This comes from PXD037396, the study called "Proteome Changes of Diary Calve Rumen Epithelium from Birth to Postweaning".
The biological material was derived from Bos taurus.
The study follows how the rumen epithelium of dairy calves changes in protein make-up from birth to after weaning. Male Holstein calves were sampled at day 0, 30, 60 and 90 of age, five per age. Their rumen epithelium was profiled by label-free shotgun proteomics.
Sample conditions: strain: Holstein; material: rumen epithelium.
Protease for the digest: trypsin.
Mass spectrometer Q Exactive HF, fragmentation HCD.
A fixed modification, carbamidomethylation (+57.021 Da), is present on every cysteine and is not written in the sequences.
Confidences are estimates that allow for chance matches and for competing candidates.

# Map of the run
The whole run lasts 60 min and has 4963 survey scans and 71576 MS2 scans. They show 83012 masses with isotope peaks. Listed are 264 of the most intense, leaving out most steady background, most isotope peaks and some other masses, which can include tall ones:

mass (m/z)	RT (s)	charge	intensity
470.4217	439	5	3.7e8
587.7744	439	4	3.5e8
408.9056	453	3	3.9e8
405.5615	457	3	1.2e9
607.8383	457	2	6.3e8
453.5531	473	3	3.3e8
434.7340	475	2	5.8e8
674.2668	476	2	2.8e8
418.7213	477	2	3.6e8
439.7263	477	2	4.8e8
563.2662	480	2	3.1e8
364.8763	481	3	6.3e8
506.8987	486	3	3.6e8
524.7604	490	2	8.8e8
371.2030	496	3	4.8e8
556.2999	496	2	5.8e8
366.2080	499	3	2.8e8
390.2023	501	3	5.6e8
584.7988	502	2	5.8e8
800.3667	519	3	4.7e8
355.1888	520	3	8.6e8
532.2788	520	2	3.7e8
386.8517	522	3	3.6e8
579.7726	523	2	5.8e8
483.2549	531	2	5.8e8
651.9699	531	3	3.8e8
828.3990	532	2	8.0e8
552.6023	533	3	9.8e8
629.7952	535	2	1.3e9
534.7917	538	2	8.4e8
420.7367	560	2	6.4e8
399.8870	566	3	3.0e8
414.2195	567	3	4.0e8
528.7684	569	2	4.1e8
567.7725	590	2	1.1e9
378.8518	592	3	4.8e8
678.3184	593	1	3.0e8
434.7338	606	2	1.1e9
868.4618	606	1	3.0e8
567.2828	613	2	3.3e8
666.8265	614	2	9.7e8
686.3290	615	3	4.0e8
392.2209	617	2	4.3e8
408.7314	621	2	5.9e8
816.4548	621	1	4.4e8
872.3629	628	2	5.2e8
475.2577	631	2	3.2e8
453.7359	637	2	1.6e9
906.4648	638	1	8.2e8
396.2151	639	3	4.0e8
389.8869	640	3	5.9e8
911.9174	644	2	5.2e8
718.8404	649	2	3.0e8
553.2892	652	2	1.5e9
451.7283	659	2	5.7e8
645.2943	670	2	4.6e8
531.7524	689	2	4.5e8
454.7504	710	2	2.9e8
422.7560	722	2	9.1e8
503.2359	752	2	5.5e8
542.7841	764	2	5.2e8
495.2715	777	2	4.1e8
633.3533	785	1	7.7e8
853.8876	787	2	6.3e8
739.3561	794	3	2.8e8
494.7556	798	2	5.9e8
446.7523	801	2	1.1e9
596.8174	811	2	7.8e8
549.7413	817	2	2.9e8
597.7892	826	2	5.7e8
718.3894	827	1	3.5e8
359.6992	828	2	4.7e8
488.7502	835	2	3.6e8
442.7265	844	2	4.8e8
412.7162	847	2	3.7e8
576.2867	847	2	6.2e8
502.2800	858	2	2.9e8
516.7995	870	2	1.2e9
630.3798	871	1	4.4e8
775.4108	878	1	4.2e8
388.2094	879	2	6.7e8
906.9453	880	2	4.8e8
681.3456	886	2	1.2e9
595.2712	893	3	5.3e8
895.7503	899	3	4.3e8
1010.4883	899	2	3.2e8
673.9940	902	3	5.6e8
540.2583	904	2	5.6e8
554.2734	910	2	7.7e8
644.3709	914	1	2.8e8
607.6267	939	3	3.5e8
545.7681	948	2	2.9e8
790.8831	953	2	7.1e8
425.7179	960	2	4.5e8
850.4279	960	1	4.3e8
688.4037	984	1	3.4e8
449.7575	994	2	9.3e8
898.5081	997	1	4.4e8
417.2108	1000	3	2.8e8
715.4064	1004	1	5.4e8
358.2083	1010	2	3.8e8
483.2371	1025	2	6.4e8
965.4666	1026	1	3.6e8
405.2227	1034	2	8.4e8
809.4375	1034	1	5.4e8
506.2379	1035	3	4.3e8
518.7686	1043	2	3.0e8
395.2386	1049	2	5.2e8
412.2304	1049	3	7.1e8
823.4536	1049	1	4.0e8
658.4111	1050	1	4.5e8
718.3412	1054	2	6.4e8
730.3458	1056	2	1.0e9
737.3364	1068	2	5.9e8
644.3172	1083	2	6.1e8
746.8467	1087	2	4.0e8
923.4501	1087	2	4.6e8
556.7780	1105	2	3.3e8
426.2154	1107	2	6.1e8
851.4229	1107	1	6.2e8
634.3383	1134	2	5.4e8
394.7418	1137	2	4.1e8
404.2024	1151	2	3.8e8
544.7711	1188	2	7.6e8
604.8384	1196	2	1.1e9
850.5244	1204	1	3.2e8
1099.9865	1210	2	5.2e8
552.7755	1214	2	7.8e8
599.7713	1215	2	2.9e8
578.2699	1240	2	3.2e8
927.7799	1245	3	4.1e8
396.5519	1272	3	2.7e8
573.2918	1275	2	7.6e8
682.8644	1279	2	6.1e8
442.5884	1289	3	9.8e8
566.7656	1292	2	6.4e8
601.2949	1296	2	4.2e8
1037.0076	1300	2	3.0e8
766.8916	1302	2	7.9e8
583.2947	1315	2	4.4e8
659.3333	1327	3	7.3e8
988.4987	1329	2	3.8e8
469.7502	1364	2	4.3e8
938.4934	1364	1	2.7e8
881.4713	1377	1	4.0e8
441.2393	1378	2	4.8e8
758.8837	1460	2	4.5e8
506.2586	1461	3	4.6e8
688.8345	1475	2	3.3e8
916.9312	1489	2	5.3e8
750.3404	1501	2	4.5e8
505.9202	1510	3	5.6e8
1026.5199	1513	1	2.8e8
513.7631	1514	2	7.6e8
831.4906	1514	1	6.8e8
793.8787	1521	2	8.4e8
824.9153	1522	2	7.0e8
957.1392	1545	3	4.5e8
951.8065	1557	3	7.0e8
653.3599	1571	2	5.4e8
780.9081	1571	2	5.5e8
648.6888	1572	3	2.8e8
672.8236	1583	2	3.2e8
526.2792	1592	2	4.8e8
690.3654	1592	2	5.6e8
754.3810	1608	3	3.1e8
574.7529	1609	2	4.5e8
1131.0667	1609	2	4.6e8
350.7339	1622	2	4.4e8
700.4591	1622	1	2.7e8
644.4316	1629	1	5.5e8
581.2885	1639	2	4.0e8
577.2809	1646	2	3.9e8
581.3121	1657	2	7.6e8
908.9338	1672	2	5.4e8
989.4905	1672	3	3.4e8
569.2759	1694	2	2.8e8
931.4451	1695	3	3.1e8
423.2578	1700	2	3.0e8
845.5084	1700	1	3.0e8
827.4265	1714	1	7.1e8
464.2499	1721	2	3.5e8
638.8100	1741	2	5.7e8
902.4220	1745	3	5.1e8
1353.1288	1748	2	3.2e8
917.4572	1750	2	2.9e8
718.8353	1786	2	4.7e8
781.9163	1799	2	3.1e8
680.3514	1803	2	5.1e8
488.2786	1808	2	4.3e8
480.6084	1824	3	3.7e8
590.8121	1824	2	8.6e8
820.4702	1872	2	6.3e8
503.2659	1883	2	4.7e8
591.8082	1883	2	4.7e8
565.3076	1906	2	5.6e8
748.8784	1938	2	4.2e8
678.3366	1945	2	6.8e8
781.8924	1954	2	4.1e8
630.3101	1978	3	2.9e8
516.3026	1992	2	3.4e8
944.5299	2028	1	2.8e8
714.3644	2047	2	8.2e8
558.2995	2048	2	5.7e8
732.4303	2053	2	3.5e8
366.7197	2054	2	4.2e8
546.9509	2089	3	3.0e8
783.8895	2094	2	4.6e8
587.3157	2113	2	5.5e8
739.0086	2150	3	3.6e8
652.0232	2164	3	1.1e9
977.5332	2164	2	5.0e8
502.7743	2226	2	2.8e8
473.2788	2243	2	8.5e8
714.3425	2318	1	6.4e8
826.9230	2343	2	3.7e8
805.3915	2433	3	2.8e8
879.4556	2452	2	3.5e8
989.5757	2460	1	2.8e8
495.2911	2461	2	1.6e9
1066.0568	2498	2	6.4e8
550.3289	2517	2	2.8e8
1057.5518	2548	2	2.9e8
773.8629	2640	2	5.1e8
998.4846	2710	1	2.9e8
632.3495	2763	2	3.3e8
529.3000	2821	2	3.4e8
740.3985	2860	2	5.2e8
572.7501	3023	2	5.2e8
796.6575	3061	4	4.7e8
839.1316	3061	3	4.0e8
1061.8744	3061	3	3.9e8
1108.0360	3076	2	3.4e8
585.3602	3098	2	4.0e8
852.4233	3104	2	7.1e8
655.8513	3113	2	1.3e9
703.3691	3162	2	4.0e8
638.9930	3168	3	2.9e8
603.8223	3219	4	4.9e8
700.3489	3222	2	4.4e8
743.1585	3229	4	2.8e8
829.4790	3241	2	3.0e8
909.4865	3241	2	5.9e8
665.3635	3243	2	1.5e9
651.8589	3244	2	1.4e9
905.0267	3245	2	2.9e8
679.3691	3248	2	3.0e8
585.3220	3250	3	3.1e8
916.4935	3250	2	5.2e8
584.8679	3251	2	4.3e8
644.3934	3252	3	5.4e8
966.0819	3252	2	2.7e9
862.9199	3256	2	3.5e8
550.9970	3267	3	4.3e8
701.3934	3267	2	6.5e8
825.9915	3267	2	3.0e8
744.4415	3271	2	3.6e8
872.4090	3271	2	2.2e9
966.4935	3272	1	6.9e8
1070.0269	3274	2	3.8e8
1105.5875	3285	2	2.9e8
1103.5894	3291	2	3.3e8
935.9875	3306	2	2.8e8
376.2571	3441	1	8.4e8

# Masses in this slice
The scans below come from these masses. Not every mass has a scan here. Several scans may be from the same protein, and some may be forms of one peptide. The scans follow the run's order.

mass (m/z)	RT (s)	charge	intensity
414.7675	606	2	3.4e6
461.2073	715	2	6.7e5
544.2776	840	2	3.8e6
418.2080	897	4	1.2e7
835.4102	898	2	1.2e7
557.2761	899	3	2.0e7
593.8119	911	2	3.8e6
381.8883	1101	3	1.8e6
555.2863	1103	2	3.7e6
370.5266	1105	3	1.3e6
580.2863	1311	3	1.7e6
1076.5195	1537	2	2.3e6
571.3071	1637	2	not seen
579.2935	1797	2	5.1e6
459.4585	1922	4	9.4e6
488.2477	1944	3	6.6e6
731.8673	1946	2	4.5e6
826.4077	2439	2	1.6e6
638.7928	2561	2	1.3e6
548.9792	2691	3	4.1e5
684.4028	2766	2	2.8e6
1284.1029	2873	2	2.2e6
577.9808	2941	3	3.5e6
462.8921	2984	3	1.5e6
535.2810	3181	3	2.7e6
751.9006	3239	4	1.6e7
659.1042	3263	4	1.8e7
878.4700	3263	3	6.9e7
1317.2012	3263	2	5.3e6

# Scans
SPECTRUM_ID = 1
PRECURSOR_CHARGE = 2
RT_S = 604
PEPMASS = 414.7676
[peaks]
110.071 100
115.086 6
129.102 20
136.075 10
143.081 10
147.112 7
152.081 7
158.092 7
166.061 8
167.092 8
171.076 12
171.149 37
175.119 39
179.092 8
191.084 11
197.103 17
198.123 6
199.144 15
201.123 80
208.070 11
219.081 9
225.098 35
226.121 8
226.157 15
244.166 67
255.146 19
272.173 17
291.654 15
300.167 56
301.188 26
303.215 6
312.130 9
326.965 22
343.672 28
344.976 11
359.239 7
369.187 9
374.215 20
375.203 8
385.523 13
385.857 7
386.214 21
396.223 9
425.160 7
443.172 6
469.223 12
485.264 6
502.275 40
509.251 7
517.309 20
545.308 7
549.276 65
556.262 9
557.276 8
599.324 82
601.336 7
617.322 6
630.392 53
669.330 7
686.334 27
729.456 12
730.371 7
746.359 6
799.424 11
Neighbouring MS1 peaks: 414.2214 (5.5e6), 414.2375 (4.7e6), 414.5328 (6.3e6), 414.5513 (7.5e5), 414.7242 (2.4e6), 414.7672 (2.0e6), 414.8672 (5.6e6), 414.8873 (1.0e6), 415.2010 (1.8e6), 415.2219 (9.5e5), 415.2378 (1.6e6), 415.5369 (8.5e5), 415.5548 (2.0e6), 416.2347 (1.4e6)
Possible identities:
- VVLVDRK	0.90
Source protein: Desmoplakin (DSP, E1BKT9)
Interpreted peaks:
  630.392 y5+
  171.149 a2+
  517.309 y4+
  129.102 y1-H2O+
  199.144 b2+
  729.456 y6+
  147.112 y1+
  303.215 y2+
Probably mixed in: SHSMIHYNPR (3+), giving y1+ 175.119, b2+ 225.098, y2+ 272.173, b3+ 312.130, y3+ 386.214, b4+ 443.172, y4+ 549.276, y5+ 686.334, y6+ 799.424

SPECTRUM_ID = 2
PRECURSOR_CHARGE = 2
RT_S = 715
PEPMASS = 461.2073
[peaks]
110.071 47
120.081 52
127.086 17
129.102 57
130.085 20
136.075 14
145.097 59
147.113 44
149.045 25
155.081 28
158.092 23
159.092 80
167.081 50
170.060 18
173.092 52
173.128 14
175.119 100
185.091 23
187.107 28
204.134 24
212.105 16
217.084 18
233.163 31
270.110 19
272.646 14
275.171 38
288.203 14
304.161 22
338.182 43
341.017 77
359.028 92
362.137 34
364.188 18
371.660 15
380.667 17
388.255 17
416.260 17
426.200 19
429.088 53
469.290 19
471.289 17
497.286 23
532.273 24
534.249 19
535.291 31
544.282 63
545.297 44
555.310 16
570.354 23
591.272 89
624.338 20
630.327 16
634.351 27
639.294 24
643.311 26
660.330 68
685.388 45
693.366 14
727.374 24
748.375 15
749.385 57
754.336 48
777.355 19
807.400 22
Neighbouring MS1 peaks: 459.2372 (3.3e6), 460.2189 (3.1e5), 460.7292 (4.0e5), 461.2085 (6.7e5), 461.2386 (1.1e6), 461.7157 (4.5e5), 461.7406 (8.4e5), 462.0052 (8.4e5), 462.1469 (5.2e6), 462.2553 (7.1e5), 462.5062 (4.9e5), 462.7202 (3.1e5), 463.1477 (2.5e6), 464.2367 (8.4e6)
Possible identities:
- GSWGTEER	0.99
Source protein: Galectin-9 (LGALS9, Q3MHZ8)
Interpreted peaks:
  175.119 y1+
  591.272 y5+
  159.092 imm W
  158.092 y1-NH3+
  304.161 y2+
  777.355 y6+
  534.249 y4+
  380.667 y6-NH3++

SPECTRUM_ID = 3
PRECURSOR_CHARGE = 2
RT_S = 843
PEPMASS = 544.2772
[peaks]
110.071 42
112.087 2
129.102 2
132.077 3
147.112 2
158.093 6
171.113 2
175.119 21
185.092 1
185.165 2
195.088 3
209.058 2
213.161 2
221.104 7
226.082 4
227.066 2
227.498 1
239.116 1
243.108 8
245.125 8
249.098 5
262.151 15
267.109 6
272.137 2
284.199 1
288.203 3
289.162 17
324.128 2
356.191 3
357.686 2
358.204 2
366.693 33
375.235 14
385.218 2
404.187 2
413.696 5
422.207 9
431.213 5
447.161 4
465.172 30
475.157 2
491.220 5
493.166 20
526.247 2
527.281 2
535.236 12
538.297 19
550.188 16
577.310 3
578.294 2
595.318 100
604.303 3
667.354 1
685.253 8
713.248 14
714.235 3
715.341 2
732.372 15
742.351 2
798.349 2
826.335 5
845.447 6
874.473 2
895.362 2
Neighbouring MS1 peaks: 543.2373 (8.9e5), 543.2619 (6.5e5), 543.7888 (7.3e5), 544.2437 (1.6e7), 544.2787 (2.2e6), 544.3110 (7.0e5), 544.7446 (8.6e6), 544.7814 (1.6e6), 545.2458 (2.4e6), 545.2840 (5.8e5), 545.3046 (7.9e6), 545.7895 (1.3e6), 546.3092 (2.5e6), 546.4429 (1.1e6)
Possible identities:
- NQLQISN[Deamidated]NR	0.98
Source protein: Desmoplakin (DSP, E1BKT9)
Interpreted peaks:
  175.119 y1+
  289.162 y2+
  243.108 b2+
  845.447 y7+
  158.093 y1-NH3+
  491.220 y4+
  226.082 b2-NH3+
  604.303 y5+
  356.191 b3+
  715.341 y6-NH3+
  112.087 imm R-NH3
  272.137 y2-NH3+
  404.187 y3+

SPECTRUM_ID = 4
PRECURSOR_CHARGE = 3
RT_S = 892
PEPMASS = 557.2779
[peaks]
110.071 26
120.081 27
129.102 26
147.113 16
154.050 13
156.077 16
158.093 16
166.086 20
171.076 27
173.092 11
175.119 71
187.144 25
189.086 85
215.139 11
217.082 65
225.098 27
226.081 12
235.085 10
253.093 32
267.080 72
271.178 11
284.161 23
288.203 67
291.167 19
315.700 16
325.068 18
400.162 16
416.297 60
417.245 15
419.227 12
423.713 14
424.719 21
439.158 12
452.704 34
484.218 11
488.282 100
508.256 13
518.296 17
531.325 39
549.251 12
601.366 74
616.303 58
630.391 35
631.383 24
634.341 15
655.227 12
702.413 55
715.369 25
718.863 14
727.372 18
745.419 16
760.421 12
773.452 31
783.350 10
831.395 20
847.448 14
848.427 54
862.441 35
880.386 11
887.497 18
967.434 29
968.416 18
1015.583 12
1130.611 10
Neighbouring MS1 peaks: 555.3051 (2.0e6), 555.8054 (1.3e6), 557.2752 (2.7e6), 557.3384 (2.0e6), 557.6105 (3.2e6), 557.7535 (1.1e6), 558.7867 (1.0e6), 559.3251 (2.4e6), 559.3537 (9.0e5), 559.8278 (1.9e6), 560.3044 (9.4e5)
Possible identities:
- SEADHDKNATIAELR	0.99
Source protein: Desmoplakin (DSP, E1BKT9)
Interpreted peaks:
  488.282 y4+
  189.086 a2+
  601.366 y5+
  175.119 y1+
  288.203 y2+
  217.082 b2+
  702.413 y6+
  253.093 DH internal
  773.452 y7+
  225.098 DH-CO internal
  110.071 imm H
  187.144 TI-CO internal
  727.372 y13++
  887.497 y8+
  158.093 y1-NH3+
  417.245 y3+
  634.341 y11++
  718.863 y13-NH3++
  1015.583 y9+
  655.227 b6+
  439.158 ADHD internal
  215.139 TI internal
  271.178 y2-NH3+
  173.092 AT internal
  1130.611 y10+

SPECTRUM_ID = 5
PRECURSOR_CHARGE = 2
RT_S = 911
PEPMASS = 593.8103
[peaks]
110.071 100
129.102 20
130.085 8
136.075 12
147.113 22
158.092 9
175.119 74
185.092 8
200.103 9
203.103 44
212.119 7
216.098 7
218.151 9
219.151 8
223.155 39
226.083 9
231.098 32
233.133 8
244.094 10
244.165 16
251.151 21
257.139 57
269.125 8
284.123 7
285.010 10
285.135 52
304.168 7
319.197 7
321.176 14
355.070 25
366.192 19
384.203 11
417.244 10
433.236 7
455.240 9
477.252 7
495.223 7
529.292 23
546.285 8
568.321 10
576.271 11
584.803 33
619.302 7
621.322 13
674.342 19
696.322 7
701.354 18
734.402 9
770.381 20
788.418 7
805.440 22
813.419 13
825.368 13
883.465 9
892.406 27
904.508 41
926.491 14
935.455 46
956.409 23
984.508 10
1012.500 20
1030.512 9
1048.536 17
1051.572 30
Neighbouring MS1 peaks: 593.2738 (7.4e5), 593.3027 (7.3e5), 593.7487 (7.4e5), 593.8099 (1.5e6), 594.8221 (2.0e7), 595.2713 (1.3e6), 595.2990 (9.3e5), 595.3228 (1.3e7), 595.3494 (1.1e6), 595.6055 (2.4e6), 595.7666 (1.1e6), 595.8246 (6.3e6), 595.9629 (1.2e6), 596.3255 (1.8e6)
Possible identities:
- ENLRQEIER	0.99
Source protein: Desmoplakin (DSP, E1BKT9)
Interpreted peaks:
  175.119 y1+
  257.139 b4++
  584.803 precursor-H2O++
  529.292 y8++
  770.381 b6+
  1012.500 b8+
  674.342 y5+
  926.491 y7-NH3+
  321.176 b5++
  813.419 y6-NH3+
  244.094 b2+
  984.508 a8+
  417.244 y3+
  883.465 b7+
  226.083 b2-H2O+
  158.092 y1-NH3+
  546.285 y4+
  216.098 a2+
  433.236 b7-H2O++

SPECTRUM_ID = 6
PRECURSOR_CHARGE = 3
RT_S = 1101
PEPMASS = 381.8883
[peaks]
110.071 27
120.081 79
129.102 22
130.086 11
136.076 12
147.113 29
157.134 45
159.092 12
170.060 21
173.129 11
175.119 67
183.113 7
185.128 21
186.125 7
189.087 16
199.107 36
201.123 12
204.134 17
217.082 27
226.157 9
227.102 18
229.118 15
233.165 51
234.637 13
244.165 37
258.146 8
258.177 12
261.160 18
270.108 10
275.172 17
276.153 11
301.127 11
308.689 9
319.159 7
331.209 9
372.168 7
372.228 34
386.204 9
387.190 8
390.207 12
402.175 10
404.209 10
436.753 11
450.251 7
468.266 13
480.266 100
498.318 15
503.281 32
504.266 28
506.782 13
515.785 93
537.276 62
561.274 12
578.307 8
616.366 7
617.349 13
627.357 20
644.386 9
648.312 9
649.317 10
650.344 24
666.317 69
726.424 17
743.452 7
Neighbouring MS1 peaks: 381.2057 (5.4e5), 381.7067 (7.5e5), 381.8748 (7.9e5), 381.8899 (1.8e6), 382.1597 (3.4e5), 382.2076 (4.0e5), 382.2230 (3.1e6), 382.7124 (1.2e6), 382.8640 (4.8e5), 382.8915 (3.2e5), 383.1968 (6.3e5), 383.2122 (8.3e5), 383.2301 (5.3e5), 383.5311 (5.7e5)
Possible identities:
- LASEVEALRR	0.99
Source protein: Desmoplakin (DSP, E1BKT9)
Interpreted peaks:
  480.266 y8++
  515.785 y9++
  175.119 y1+
  157.134 a2+
  244.165 a3+
  372.228 y6++
  185.128 b2+
  627.357 y5-NH3+
  726.424 y6-NH3+
  498.318 y4-NH3+
  506.782 y9-H2O++
  258.177 y4++
  436.753 y7++
  644.386 y5+
  387.190 ASEV internal
  743.452 y6+

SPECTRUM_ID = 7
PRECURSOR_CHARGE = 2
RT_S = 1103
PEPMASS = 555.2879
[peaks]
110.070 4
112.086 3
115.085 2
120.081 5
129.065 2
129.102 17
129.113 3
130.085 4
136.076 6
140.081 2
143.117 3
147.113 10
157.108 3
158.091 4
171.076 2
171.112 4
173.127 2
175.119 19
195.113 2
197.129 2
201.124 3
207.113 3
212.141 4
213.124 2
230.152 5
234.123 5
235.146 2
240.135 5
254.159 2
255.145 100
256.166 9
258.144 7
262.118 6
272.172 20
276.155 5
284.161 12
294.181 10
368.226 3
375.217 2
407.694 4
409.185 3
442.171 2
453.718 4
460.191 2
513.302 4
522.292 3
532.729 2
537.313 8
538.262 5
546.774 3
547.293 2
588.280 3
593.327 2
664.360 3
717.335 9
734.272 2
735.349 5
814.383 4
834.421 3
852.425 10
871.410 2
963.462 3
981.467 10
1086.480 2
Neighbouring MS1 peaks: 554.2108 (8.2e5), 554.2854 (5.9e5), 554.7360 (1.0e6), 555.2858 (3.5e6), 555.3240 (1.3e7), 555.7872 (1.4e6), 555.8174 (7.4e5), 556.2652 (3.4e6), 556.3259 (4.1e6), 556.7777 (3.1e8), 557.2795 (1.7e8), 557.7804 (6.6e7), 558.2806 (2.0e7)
Possible identities:
- KEGMAAFVEK	0.99
Source protein: Enoyl-CoA hydratase, mitochondrial (ECHS1, Q58DM8)
Interpreted peaks:
  129.102 y1-H2O+
  147.113 y1+
  981.467 y9+
  852.425 y8+
  717.335 b7-H2O+
  258.144 b2+
  276.155 y2+
  120.081 imm F
  240.135 b2-H2O+
  735.349 b7+
  230.152 a2+
  130.085 y1-NH3+
  546.774 precursor-NH3++
  522.292 y4+
  834.421 b8+
  963.462 b9+
  664.360 y6+
  588.280 b6+
  593.327 y5+

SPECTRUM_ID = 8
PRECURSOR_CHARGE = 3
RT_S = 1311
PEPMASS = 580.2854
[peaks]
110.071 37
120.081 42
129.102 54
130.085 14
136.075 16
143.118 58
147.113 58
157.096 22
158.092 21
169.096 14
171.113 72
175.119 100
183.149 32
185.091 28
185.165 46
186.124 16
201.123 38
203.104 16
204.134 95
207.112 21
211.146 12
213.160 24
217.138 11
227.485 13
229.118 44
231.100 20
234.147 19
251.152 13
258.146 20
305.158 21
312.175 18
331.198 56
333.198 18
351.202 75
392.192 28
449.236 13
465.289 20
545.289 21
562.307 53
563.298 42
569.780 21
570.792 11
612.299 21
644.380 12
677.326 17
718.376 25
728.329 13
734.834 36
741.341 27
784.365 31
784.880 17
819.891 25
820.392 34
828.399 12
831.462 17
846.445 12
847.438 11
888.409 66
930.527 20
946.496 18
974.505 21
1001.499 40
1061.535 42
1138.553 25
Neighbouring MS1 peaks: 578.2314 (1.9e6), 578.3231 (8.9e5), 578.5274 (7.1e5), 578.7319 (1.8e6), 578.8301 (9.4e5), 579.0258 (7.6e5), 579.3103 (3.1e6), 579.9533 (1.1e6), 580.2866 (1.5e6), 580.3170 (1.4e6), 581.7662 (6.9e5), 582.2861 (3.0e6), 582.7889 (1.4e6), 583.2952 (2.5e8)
Possible identities:
- VAVDSQHLFEYHHR selected as M+1	0.99
Source protein: Galectin-9 (LGALS9, Q3MHZ8)
Interpreted peaks:
  175.119 y1+
  171.113 b2+
  888.409 y6+
  143.118 a2+
  120.081 imm F
  1001.499 y7+
  110.071 imm H
  734.834 y11++
  820.392 y13++ isotope
  784.365 y12++
  741.341 y5+
  1138.553 y8+
  819.891 y13++
  158.092 y1-NH3+
  612.299 y4+
  569.780 y8++
  312.175 y2+
  677.326 y10++
  136.075 imm Y
  449.236 y3+

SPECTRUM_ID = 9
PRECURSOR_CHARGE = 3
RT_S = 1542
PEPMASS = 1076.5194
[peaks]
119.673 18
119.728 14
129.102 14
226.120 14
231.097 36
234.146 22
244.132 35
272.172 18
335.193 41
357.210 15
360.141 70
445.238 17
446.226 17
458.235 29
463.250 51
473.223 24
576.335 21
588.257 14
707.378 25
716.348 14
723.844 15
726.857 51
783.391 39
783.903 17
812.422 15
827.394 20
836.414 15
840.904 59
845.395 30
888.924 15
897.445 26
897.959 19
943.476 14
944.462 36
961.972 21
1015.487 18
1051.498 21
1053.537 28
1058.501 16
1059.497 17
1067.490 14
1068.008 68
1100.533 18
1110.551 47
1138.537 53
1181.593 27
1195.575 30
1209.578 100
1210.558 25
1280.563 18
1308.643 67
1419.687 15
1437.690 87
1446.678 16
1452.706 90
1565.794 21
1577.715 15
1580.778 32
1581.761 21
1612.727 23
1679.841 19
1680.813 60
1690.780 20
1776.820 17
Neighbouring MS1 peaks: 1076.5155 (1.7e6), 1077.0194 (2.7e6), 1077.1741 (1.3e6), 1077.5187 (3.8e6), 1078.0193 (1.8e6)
Possible identities: no peptide assigned

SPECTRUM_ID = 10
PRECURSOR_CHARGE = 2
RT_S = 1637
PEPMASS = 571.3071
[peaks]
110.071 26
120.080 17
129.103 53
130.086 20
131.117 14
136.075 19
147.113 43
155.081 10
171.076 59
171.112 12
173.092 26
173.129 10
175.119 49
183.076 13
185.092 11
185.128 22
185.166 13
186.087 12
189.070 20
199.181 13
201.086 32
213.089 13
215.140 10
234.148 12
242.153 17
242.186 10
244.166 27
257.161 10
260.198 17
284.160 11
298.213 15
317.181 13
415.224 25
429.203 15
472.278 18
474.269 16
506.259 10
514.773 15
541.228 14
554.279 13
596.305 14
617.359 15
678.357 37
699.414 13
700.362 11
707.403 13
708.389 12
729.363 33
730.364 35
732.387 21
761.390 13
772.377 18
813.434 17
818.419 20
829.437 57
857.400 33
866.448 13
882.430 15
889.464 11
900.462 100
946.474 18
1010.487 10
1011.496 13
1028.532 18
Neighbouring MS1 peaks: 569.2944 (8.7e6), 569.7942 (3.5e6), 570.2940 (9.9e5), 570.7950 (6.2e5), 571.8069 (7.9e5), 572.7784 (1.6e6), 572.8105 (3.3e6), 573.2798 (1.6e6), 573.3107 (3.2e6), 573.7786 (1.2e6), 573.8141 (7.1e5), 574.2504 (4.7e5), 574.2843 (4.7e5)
Possible identities:
- LQSLTESLTK and a sodium ion in place of a proton (+21.982 Da), position not fixed by the fragments	0.90
Source protein: Desmoplakin (DSP, E1BKT9)
Interpreted peaks:
  900.462 y8+
  129.103 y1-H2O+
  147.113 y1+
  130.086 y1-NH3+
  1028.532 y9+
  242.153 b2+
  813.434 y7+
  514.773 y9++
  1011.496 y9-NH3+
  700.362 y6+
  506.259 y9-NH3++

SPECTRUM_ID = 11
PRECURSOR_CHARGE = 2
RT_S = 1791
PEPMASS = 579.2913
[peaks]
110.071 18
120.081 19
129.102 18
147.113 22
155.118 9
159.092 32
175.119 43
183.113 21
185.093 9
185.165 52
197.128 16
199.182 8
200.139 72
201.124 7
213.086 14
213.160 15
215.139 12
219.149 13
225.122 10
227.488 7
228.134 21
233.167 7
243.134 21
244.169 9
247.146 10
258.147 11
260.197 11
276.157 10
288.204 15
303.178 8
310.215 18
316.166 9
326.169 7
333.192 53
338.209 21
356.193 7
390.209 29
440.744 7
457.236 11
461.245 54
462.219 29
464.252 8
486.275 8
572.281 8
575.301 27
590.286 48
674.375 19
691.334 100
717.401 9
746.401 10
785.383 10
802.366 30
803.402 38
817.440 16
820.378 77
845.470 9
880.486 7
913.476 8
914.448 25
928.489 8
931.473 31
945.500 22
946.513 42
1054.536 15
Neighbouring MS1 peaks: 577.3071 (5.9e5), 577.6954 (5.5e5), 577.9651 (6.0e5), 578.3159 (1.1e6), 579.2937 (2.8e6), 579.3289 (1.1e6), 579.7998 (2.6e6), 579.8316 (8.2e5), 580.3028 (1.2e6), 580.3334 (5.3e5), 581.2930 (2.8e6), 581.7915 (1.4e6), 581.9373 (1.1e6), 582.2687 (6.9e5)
Possible identities:
- [Gln->pyro-Glu]-QLIETEASQR	0.99
Source protein: Desmoplakin (DSP, E1BKT9)
Interpreted peaks:
  691.334 y6+
  820.378 y7+
  461.245 y4+
  590.286 y5+
  175.119 y1+
  802.366 y7-H2O+
  390.209 y3+
  338.209 b3+
  310.215 a3+
  197.128 a2+
  225.122 b2+
  572.281 y5-H2O+
  303.178 y2+

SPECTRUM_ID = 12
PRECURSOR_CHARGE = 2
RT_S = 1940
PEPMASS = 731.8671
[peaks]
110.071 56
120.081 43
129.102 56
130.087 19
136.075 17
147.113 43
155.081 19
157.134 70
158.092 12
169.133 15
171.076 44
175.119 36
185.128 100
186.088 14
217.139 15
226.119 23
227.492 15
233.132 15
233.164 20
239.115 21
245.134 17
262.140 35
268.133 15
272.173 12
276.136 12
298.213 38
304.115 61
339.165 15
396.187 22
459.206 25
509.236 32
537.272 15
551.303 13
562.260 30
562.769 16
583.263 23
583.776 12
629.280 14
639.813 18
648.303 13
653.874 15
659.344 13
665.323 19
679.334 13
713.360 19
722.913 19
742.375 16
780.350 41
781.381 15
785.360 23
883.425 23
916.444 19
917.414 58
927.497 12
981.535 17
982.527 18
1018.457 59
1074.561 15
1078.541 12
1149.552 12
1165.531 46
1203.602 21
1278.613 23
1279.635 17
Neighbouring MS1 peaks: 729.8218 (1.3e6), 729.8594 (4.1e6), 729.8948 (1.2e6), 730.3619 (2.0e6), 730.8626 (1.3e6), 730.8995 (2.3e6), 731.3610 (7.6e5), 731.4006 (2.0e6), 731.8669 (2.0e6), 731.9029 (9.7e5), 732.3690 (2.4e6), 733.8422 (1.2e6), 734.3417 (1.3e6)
Possible identities:
- ALLFTHDQFQDK	0.99
Source protein: Adiponectin (ADIPOQ, Q3Y5Z3)
Interpreted peaks:
  185.128 b2+
  157.134 a2+
  1018.457 y8+
  917.414 y7+
  110.071 imm H
  129.102 y1-H2O+
  1165.531 y9+
  147.113 y1+
  120.081 imm F
  780.350 y6+
  298.213 b3+
  262.140 y2+
  459.206 y7++
  1278.613 y10+
  583.263 y9++
  239.115 TH internal
  130.087 y1-NH3+
  665.323 y5+
  639.813 y10++
  537.272 y4+
  648.303 y5-NH3+
  276.136 QF internal

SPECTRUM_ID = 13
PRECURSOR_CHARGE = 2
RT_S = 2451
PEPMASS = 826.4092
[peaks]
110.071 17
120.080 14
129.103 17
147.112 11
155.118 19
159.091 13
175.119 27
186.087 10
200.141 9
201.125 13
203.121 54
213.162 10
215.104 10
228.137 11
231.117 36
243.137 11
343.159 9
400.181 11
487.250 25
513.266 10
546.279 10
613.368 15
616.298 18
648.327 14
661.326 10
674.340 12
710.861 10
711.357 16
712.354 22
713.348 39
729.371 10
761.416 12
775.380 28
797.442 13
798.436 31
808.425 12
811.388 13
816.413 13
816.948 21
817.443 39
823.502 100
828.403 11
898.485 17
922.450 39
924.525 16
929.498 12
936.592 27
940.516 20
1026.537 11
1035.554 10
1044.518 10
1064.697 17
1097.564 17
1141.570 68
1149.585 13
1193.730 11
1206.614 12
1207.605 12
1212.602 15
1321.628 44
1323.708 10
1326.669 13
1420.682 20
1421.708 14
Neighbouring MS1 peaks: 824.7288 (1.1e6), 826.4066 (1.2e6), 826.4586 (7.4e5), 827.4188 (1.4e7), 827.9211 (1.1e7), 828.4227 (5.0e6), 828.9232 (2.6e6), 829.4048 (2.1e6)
Possible identities:
- VMVN[Deamidated]GNLFTQYAHR selected as M+1	0.90
Source protein: Galectin-9 (LGALS9, Q3MHZ8)
Interpreted peaks:
  203.121 a2+
  1321.628 y11+
  922.450 y7+
  231.117 b2+
  775.380 y6+
  175.119 y1+
  1420.682 y12+
  110.071 imm H
  711.357 b7-H2O+
  120.080 imm F
  1149.585 y9+
  1206.614 y10+
  674.340 y5+
  400.181 N[Deamidated]GNL internal
  661.326 y11++
  1035.554 y8+
  710.861 y12++
  729.371 b7+
  546.279 y4+

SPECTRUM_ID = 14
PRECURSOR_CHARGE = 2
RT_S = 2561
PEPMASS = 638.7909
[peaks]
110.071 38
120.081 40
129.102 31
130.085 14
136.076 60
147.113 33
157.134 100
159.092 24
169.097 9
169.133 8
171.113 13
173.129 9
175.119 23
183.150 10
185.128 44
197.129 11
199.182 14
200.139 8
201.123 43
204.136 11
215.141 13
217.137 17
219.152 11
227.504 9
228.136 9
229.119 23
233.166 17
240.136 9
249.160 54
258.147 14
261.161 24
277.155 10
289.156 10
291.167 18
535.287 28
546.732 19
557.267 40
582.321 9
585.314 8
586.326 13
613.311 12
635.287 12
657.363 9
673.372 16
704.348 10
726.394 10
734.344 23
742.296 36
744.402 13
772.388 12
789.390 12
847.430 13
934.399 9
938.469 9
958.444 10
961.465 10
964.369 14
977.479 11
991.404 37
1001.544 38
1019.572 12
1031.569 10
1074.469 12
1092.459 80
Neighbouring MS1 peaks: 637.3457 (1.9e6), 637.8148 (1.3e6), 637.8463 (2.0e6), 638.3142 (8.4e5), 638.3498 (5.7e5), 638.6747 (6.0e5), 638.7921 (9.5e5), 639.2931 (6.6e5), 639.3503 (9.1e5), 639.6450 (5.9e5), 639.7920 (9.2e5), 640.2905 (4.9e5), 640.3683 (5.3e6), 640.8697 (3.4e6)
Possible identities:
- AITGFDDPFSGK, carrying a sodium ion in place of a proton (+21.982 Da) at an undetermined site	0.90
Source protein: Desmoplakin (DSP, E1BKT9)
Interpreted peaks:
  157.134 a2+
  1092.459 y10+
  185.128 b2+
  120.081 imm F
  991.404 y9+
  742.296 b7+
  147.113 y1+
  129.102 y1-H2O+
  535.287 y5+
  546.732 y10++
  291.167 y3+
  130.085 y1-NH3+
  1074.469 y10-H2O+
  204.136 y2+
  934.399 y8+

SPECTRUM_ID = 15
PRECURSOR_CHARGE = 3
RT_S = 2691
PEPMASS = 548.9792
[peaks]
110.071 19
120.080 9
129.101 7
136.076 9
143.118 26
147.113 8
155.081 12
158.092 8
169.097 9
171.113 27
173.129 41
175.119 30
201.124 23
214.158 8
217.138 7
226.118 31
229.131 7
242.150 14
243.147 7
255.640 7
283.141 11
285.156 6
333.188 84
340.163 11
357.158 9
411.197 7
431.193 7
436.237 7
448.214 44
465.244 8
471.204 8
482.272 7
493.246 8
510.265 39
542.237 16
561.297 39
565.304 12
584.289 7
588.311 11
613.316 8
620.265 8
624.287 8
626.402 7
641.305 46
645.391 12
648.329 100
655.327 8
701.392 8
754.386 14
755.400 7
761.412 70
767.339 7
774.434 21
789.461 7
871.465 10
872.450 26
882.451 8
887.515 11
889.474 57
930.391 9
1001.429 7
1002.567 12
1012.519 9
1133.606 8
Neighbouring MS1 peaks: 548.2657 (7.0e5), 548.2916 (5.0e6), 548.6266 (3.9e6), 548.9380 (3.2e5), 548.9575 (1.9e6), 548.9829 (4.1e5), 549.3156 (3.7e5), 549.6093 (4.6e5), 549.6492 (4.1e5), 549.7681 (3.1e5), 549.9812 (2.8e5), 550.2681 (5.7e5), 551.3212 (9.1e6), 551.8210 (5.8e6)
Possible identities:
- VTSLTQQLEQASIVK	0.90
Source protein: Desmoplakin (DSP, E1BKT9)
Interpreted peaks:
  173.129 a2+
  201.124 b2+
  774.434 y7+
  645.391 y6+
  887.515 y8+
  147.113 y1+
  613.316 b6-NH3+
  482.272 y13+++
  129.101 y1-H2O+

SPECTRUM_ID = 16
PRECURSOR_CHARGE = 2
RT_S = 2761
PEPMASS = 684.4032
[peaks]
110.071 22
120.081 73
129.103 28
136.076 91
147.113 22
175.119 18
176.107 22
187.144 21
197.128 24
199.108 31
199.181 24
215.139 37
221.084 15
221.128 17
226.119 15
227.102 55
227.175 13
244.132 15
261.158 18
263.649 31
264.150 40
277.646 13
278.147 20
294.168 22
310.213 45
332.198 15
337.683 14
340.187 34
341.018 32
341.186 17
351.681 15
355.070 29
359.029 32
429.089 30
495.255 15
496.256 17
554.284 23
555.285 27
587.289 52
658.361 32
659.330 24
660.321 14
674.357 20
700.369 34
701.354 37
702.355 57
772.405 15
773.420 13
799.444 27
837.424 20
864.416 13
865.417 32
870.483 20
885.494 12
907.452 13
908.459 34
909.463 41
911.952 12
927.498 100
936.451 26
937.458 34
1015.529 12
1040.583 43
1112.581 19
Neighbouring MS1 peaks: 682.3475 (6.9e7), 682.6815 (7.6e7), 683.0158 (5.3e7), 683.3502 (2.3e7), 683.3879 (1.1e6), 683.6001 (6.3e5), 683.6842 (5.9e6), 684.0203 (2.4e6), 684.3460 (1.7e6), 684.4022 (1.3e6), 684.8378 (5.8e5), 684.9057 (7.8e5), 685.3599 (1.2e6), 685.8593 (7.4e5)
Possible identities:
- ITIIGAVLPSGGNR	0.99
Source protein: Galectin-9 (LGALS9, Q3MHZ8)
Interpreted peaks:
  927.498 y10+
  587.289 y6+
  310.213 b3-H2O+
  1040.583 y11+
  215.139 b2+
  700.369 y7+
  799.444 y8+
  197.128 b2-H2O+
  187.144 a2+
  870.483 y9+
  175.119 y1+

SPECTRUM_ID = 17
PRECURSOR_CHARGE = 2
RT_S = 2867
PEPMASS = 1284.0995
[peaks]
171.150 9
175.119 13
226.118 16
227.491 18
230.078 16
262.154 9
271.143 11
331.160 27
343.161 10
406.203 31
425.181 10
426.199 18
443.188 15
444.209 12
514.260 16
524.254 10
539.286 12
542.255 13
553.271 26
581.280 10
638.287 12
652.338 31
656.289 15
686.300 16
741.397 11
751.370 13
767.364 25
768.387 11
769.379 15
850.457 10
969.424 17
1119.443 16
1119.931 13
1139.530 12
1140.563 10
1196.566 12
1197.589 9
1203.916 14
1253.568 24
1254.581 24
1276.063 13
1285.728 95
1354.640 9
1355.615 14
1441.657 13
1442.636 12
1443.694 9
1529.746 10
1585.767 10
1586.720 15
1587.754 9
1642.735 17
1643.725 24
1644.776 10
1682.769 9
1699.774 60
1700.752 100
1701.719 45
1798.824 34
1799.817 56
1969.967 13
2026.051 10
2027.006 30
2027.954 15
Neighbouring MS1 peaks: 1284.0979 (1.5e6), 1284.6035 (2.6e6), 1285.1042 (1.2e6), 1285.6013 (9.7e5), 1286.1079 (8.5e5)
Possible identities:
- N[Deamidated]GVGGGVGGIVGGGSSTGGGLSDDVFGSSR	0.95
Source protein: Desmoplakin (DSP, E1BKT9)
Interpreted peaks:
  1699.774 y19+
  1799.817 y20+ isotope
  1798.824 y20+
  652.338 y6+
  406.203 y4+
  553.271 y5+
  767.364 y7+
  1254.581 y13+ isotope
  1643.725 y18+ isotope
  1253.568 y13+
  1642.735 y18+
  969.424 y9+
  514.260 a7+
  769.379 b10+
  656.289 b9+
  443.188 b6+
  175.119 y1+
  542.255 b7+
  1441.657 y15+
  751.370 b10-H2O+
  1196.566 y12+
  1139.530 y11+
  638.287 b9-H2O+
  850.457 b11-H2O+
  425.181 b6-H2O+
  524.254 b7-H2O+
  262.154 y2+
  1354.640 y14+

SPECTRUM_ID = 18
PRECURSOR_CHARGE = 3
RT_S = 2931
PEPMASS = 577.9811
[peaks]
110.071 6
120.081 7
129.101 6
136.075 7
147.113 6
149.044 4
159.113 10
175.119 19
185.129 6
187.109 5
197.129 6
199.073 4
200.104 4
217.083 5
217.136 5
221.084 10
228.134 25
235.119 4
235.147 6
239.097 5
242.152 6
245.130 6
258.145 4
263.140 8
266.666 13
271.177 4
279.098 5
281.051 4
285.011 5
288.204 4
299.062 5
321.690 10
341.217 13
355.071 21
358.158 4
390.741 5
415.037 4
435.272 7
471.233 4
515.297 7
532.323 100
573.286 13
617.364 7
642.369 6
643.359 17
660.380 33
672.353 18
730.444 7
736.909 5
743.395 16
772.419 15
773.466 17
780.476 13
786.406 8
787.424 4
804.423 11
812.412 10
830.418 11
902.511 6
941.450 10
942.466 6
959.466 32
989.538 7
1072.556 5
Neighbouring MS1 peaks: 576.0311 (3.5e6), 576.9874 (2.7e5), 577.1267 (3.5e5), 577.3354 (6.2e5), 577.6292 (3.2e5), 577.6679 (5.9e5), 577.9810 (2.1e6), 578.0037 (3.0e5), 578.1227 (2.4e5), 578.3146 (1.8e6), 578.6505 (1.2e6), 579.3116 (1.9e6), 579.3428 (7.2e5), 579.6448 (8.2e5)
Possible identities:
- KSVEEVASEIQPFLR	0.99
Source protein: Desmoplakin (DSP, E1BKT9)
Interpreted peaks:
  532.323 y4+
  660.380 y5+
  959.466 b9+
  175.119 y1+
  672.353 b6+
  773.466 y6+
  643.359 y5-NH3+
  743.395 b7+
  573.286 b5+
  266.666 y4++
  830.418 b8+
  159.113 SV-CO internal
  812.412 b8-H2O+
  941.450 b9-H2O+
  120.081 imm F
  515.297 y4-NH3+
  435.272 y3+
  989.538 y8+
  902.511 y7+
  242.152 IQ internal
  245.130 PF internal
  1072.556 b10+
  217.083 SE internal
  187.109 SV internal
  199.073 SE-H2O internal
  258.145 VAS internal
  271.177 y2-NH3+
  358.158 VEE internal
  471.233 b9-H2O++
  288.204 y2+

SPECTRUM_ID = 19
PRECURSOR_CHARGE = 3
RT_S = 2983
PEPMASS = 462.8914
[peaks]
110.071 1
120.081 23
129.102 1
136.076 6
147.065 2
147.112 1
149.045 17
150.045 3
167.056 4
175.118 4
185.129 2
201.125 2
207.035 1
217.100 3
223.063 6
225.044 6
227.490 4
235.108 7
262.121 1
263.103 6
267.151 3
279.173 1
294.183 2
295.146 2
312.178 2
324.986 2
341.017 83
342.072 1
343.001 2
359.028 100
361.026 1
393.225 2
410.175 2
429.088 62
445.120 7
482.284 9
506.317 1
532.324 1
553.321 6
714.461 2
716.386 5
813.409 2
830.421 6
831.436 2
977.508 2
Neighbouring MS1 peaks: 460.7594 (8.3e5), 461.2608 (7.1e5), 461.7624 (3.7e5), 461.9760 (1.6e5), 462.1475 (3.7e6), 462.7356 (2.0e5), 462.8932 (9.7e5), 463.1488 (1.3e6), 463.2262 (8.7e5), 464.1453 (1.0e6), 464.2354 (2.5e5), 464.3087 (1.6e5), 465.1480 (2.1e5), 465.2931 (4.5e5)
Possible identities:
- FDFFNYAGLHR	0.99
Source protein: Beta-glucuronidase (GUSB, A3KMY8)
Interpreted peaks:
  120.081 imm F
  482.284 y4+
  235.108 a2+
  830.421 y7+
  553.321 y5+
  136.076 imm Y
  263.103 b2+
  716.386 y6+
  175.118 y1+
  813.409 y7-NH3+
  977.508 y8+
  410.175 b3+
  295.146 y2-NH3+
  312.178 y2+
  110.071 imm H

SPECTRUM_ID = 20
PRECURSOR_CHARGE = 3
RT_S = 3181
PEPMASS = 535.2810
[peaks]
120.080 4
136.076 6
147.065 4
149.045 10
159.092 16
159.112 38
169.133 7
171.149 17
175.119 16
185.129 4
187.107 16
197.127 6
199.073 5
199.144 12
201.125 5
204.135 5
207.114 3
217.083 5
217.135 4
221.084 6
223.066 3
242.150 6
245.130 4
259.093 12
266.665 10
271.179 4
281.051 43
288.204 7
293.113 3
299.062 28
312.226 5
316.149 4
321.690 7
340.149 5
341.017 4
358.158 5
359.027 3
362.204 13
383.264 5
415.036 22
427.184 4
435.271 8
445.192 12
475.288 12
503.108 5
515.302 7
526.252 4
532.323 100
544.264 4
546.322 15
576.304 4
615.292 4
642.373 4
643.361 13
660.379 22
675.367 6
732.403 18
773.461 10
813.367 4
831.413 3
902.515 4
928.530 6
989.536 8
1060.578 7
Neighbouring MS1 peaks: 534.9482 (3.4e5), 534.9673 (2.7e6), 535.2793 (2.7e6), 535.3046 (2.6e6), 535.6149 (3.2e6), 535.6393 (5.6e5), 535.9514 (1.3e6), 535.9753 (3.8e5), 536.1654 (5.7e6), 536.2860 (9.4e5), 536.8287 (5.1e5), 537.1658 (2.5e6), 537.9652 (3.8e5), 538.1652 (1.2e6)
Relative to scan 18, the neutral mass is about 128.10 Da lighter. Recurring here: scan 18's y2+, y3+, y4+, y4++, y5+, y6+, y7+ and y8+. Shifted by that mass: scan 18's b5+ to 445.192 (b4+ here), b6+ to 544.264 (b5+ here), b7+ to 615.292 (b6+ here).
Possible identities:
- SVEEVASEIQPFLR	0.99
Source protein: Desmoplakin (DSP, E1BKT9)
Interpreted peaks:
  532.323 y4+
  159.112 a2+
  660.379 y5+
  187.107 b2+
  175.119 y1+
  643.361 y5-NH3+
  445.192 b4+
  259.093 EE internal
  266.665 y4++
  773.461 y6+
  435.271 y3+
  989.536 y8+
  288.204 y2+
  515.302 y4-NH3+
  1060.578 y9+
  242.150 IQ internal
  340.149 VEE-H2O internal
  199.073 SE-H2O internal
  217.083 SE internal
  358.158 VEE internal
  245.130 PF internal
  902.515 y7+
  217.135 PF-CO internal
  316.149 b3+
  120.080 imm F
  427.184 b4-H2O+
  813.367 b8-H2O+
  544.264 b5+
  615.292 b6+
  526.252 b5-H2O+
  271.179 y2-NH3+

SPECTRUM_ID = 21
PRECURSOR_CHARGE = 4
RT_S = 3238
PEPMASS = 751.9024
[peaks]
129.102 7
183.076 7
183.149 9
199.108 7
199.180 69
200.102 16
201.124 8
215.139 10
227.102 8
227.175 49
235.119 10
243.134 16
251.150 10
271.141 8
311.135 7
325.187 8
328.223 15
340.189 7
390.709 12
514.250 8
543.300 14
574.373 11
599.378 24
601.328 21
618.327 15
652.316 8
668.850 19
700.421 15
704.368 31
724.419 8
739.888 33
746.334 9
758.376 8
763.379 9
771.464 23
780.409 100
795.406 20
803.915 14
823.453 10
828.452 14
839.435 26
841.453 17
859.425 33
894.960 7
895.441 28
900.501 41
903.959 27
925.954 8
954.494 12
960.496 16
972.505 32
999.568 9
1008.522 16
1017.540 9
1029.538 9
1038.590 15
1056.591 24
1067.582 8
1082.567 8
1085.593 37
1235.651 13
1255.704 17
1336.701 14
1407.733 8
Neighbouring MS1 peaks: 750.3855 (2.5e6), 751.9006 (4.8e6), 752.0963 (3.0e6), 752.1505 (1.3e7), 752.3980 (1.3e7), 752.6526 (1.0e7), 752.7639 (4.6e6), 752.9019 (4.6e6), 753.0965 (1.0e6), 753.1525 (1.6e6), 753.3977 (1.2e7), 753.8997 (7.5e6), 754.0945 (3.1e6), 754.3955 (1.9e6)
Possible identities:
- LITPESTVMLLEAQAATGGIIDPHRNEK	0.99
Source protein: Desmoplakin (DSP, E1BKT9)
Interpreted peaks:
  780.409 y6+
  199.180 a2+
  227.175 b2+
  1085.593 b10+
  739.888 y14++
  972.505 b9+
  704.368 y13++
  895.441 y7+
  903.959 y17++
  839.435 y16++
  795.406 y15-NH3++
  668.850 y12++
  1008.522 y8+
  243.134 LE internal
  960.496 y18++
  200.102 AQ internal
  618.327 y11++
  328.223 b3+
  803.915 y15++
  1336.701 y12+
  1235.651 y11+
  390.709 y6++
  954.494 b9-H2O+
  235.119 PH internal
  823.453 b8-H2O+
  215.139 IT internal
  763.379 y6-NH3+
  271.141 AQA internal
  1082.567 y20++
  227.102 PE internal
  514.250 PESTV internal
  1407.733 y13+
  1067.582 b10-H2O+
  201.124 TV internal
  129.102 y1-H2O+
  199.108 TP internal
  894.960 y17-H2O++
Probably mixed in: ILPHLPGLEDLGVEATPLELK (3+), giving b5+ 574.373, y5+ 599.378, y6+ 700.421, y7+ 771.464, y8+ 900.501, y9+ 999.568, y10+ 1056.591, b12+ 1255.704

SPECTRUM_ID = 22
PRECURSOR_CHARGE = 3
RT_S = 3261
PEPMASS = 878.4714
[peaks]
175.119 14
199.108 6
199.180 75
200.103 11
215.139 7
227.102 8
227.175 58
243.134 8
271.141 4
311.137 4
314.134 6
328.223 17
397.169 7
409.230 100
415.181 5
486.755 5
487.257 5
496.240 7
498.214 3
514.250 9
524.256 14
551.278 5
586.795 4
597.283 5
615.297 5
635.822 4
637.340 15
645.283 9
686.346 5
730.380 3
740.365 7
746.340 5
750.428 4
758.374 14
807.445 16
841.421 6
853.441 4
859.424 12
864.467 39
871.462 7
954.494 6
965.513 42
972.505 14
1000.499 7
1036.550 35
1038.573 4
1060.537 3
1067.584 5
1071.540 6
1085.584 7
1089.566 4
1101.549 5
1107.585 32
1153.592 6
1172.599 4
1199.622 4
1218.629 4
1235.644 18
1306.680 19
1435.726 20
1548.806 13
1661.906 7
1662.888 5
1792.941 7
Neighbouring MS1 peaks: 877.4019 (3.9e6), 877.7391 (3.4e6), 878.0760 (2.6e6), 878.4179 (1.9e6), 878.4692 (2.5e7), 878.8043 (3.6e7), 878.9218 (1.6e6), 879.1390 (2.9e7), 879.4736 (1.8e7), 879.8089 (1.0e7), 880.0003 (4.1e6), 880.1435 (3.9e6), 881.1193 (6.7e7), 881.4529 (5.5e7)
Compared with scan 21, the neutral mass is about 371.19 Da lighter. The peaks in common include scan 21's b2+, b3+, b9+ and b10+. Moved by the same mass: that scan's y6+ to 409.230 (y3+ here), y7+ to 524.256 (y4+ here), y8+ to 637.340 (y5+ here), y11+ to 864.467 (y8+ here), y12+ to 965.513 (y9+ here).
Possible identities:
- LITPESTVMLLEAQAATGGIIDPHR	0.99
Source protein: Desmoplakin (DSP, E1BKT9)
Interpreted peaks:
  409.230 y3+
  199.180 a2+
  227.175 b2+
  965.513 y9+
  864.467 y8+
  1036.550 y10+
  1107.585 y11+
  1435.726 y14+
  1306.680 y13+
  1235.644 y12+
  328.223 b3+
  807.445 y7+
  637.340 y5+
  175.119 y1+
  524.256 y4+
  972.505 b9+
  1548.806 y15+
  200.103 AQ internal
  514.250 PESTV internal
  243.134 LE internal
  227.102 PE internal
  1661.906 y16+
  1085.584 b10+
  1792.941 y17+
  215.139 IT internal
  1153.592 y22++
  954.494 b9-H2O+
  314.134 PES internal
  199.108 TP internal
  487.257 MLLE internal
  1067.584 b10-H2O+
  415.181 TPES internal
  1218.629 y12-NH3+
  750.428 y6+
  271.141 AQA internal

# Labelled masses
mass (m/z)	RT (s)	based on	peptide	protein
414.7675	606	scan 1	VVLVDRK	DSP
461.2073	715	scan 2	GSWGTEER	LGALS9
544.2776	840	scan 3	NQLQISN[Deamidated]NR	DSP
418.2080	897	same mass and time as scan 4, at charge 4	SEADHDKNATIAELR	DSP
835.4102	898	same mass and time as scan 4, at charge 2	SEADHDKNATIAELR	DSP
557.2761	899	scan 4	SEADHDKNATIAELR	DSP
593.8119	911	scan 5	ENLRQEIER	DSP
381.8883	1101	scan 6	LASEVEALRR	DSP
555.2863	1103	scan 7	KEGMAAFVEK	ECHS1
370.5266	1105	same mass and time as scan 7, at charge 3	KEGMAAFVEK	ECHS1
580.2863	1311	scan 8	VAVDSQHLFEYHHR selected as M+1	LGALS9
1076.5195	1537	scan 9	unassigned	-
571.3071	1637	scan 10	LQSLTESLTK with a sodium ion in place of a proton (+21.982 Da) (unlocalised)	DSP
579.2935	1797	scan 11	[Gln->pyro-Glu]-QLIETEASQR	DSP
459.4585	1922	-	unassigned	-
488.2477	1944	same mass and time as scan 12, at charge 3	ALLFTHDQFQDK	ADIPOQ
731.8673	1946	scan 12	ALLFTHDQFQDK	ADIPOQ
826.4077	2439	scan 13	VMVN[Deamidated]GNLFTQYAHR selected as M+1	LGALS9
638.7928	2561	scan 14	AITGFDDPFSGK + a sodium ion in place of a proton (+21.982 Da) (site open)	DSP
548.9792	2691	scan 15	VTSLTQQLEQASIVK	DSP
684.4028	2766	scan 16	ITIIGAVLPSGGNR	LGALS9
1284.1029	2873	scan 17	N[Deamidated]GVGGGVGGIVGGGSSTGGGLSDDVFGSSR	DSP
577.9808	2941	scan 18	KSVEEVASEIQPFLR	DSP
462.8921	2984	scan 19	FDFFNYAGLHR	GUSB
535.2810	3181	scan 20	SVEEVASEIQPFLR	DSP
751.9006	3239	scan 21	LITPESTVMLLEAQAATGGIIDPHRNEK	DSP
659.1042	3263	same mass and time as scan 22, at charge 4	LITPESTVMLLEAQAATGGIIDPHR	DSP
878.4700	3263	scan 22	LITPESTVMLLEAQAATGGIIDPHR	DSP
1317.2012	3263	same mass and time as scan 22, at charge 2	LITPESTVMLLEAQAATGGIIDPHR	DSP

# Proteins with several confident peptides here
- Scans 1, 3, 4, 5, 6, 10, 11, 14, 15, 17, 18, 20, 21 and 22: 14 peptides of Desmoplakin (DSP, E1BKT9). These scans cover residues 1498-1507, 1622-1636, 1667-1676, 1716-1725, 1749-1772, 1788-1796, 2009-2023, 2049-2076, 2102-2113, 2527-2533 and 2575-2604 of its 2889 residues.
- Scans 2, 8, 13 and 16: 4 peptides of Galectin-9 (LGALS9, Q3MHZ8). These scans cover residues 31-44, 80-87, 112-125 and 319-332 of its 355 residues.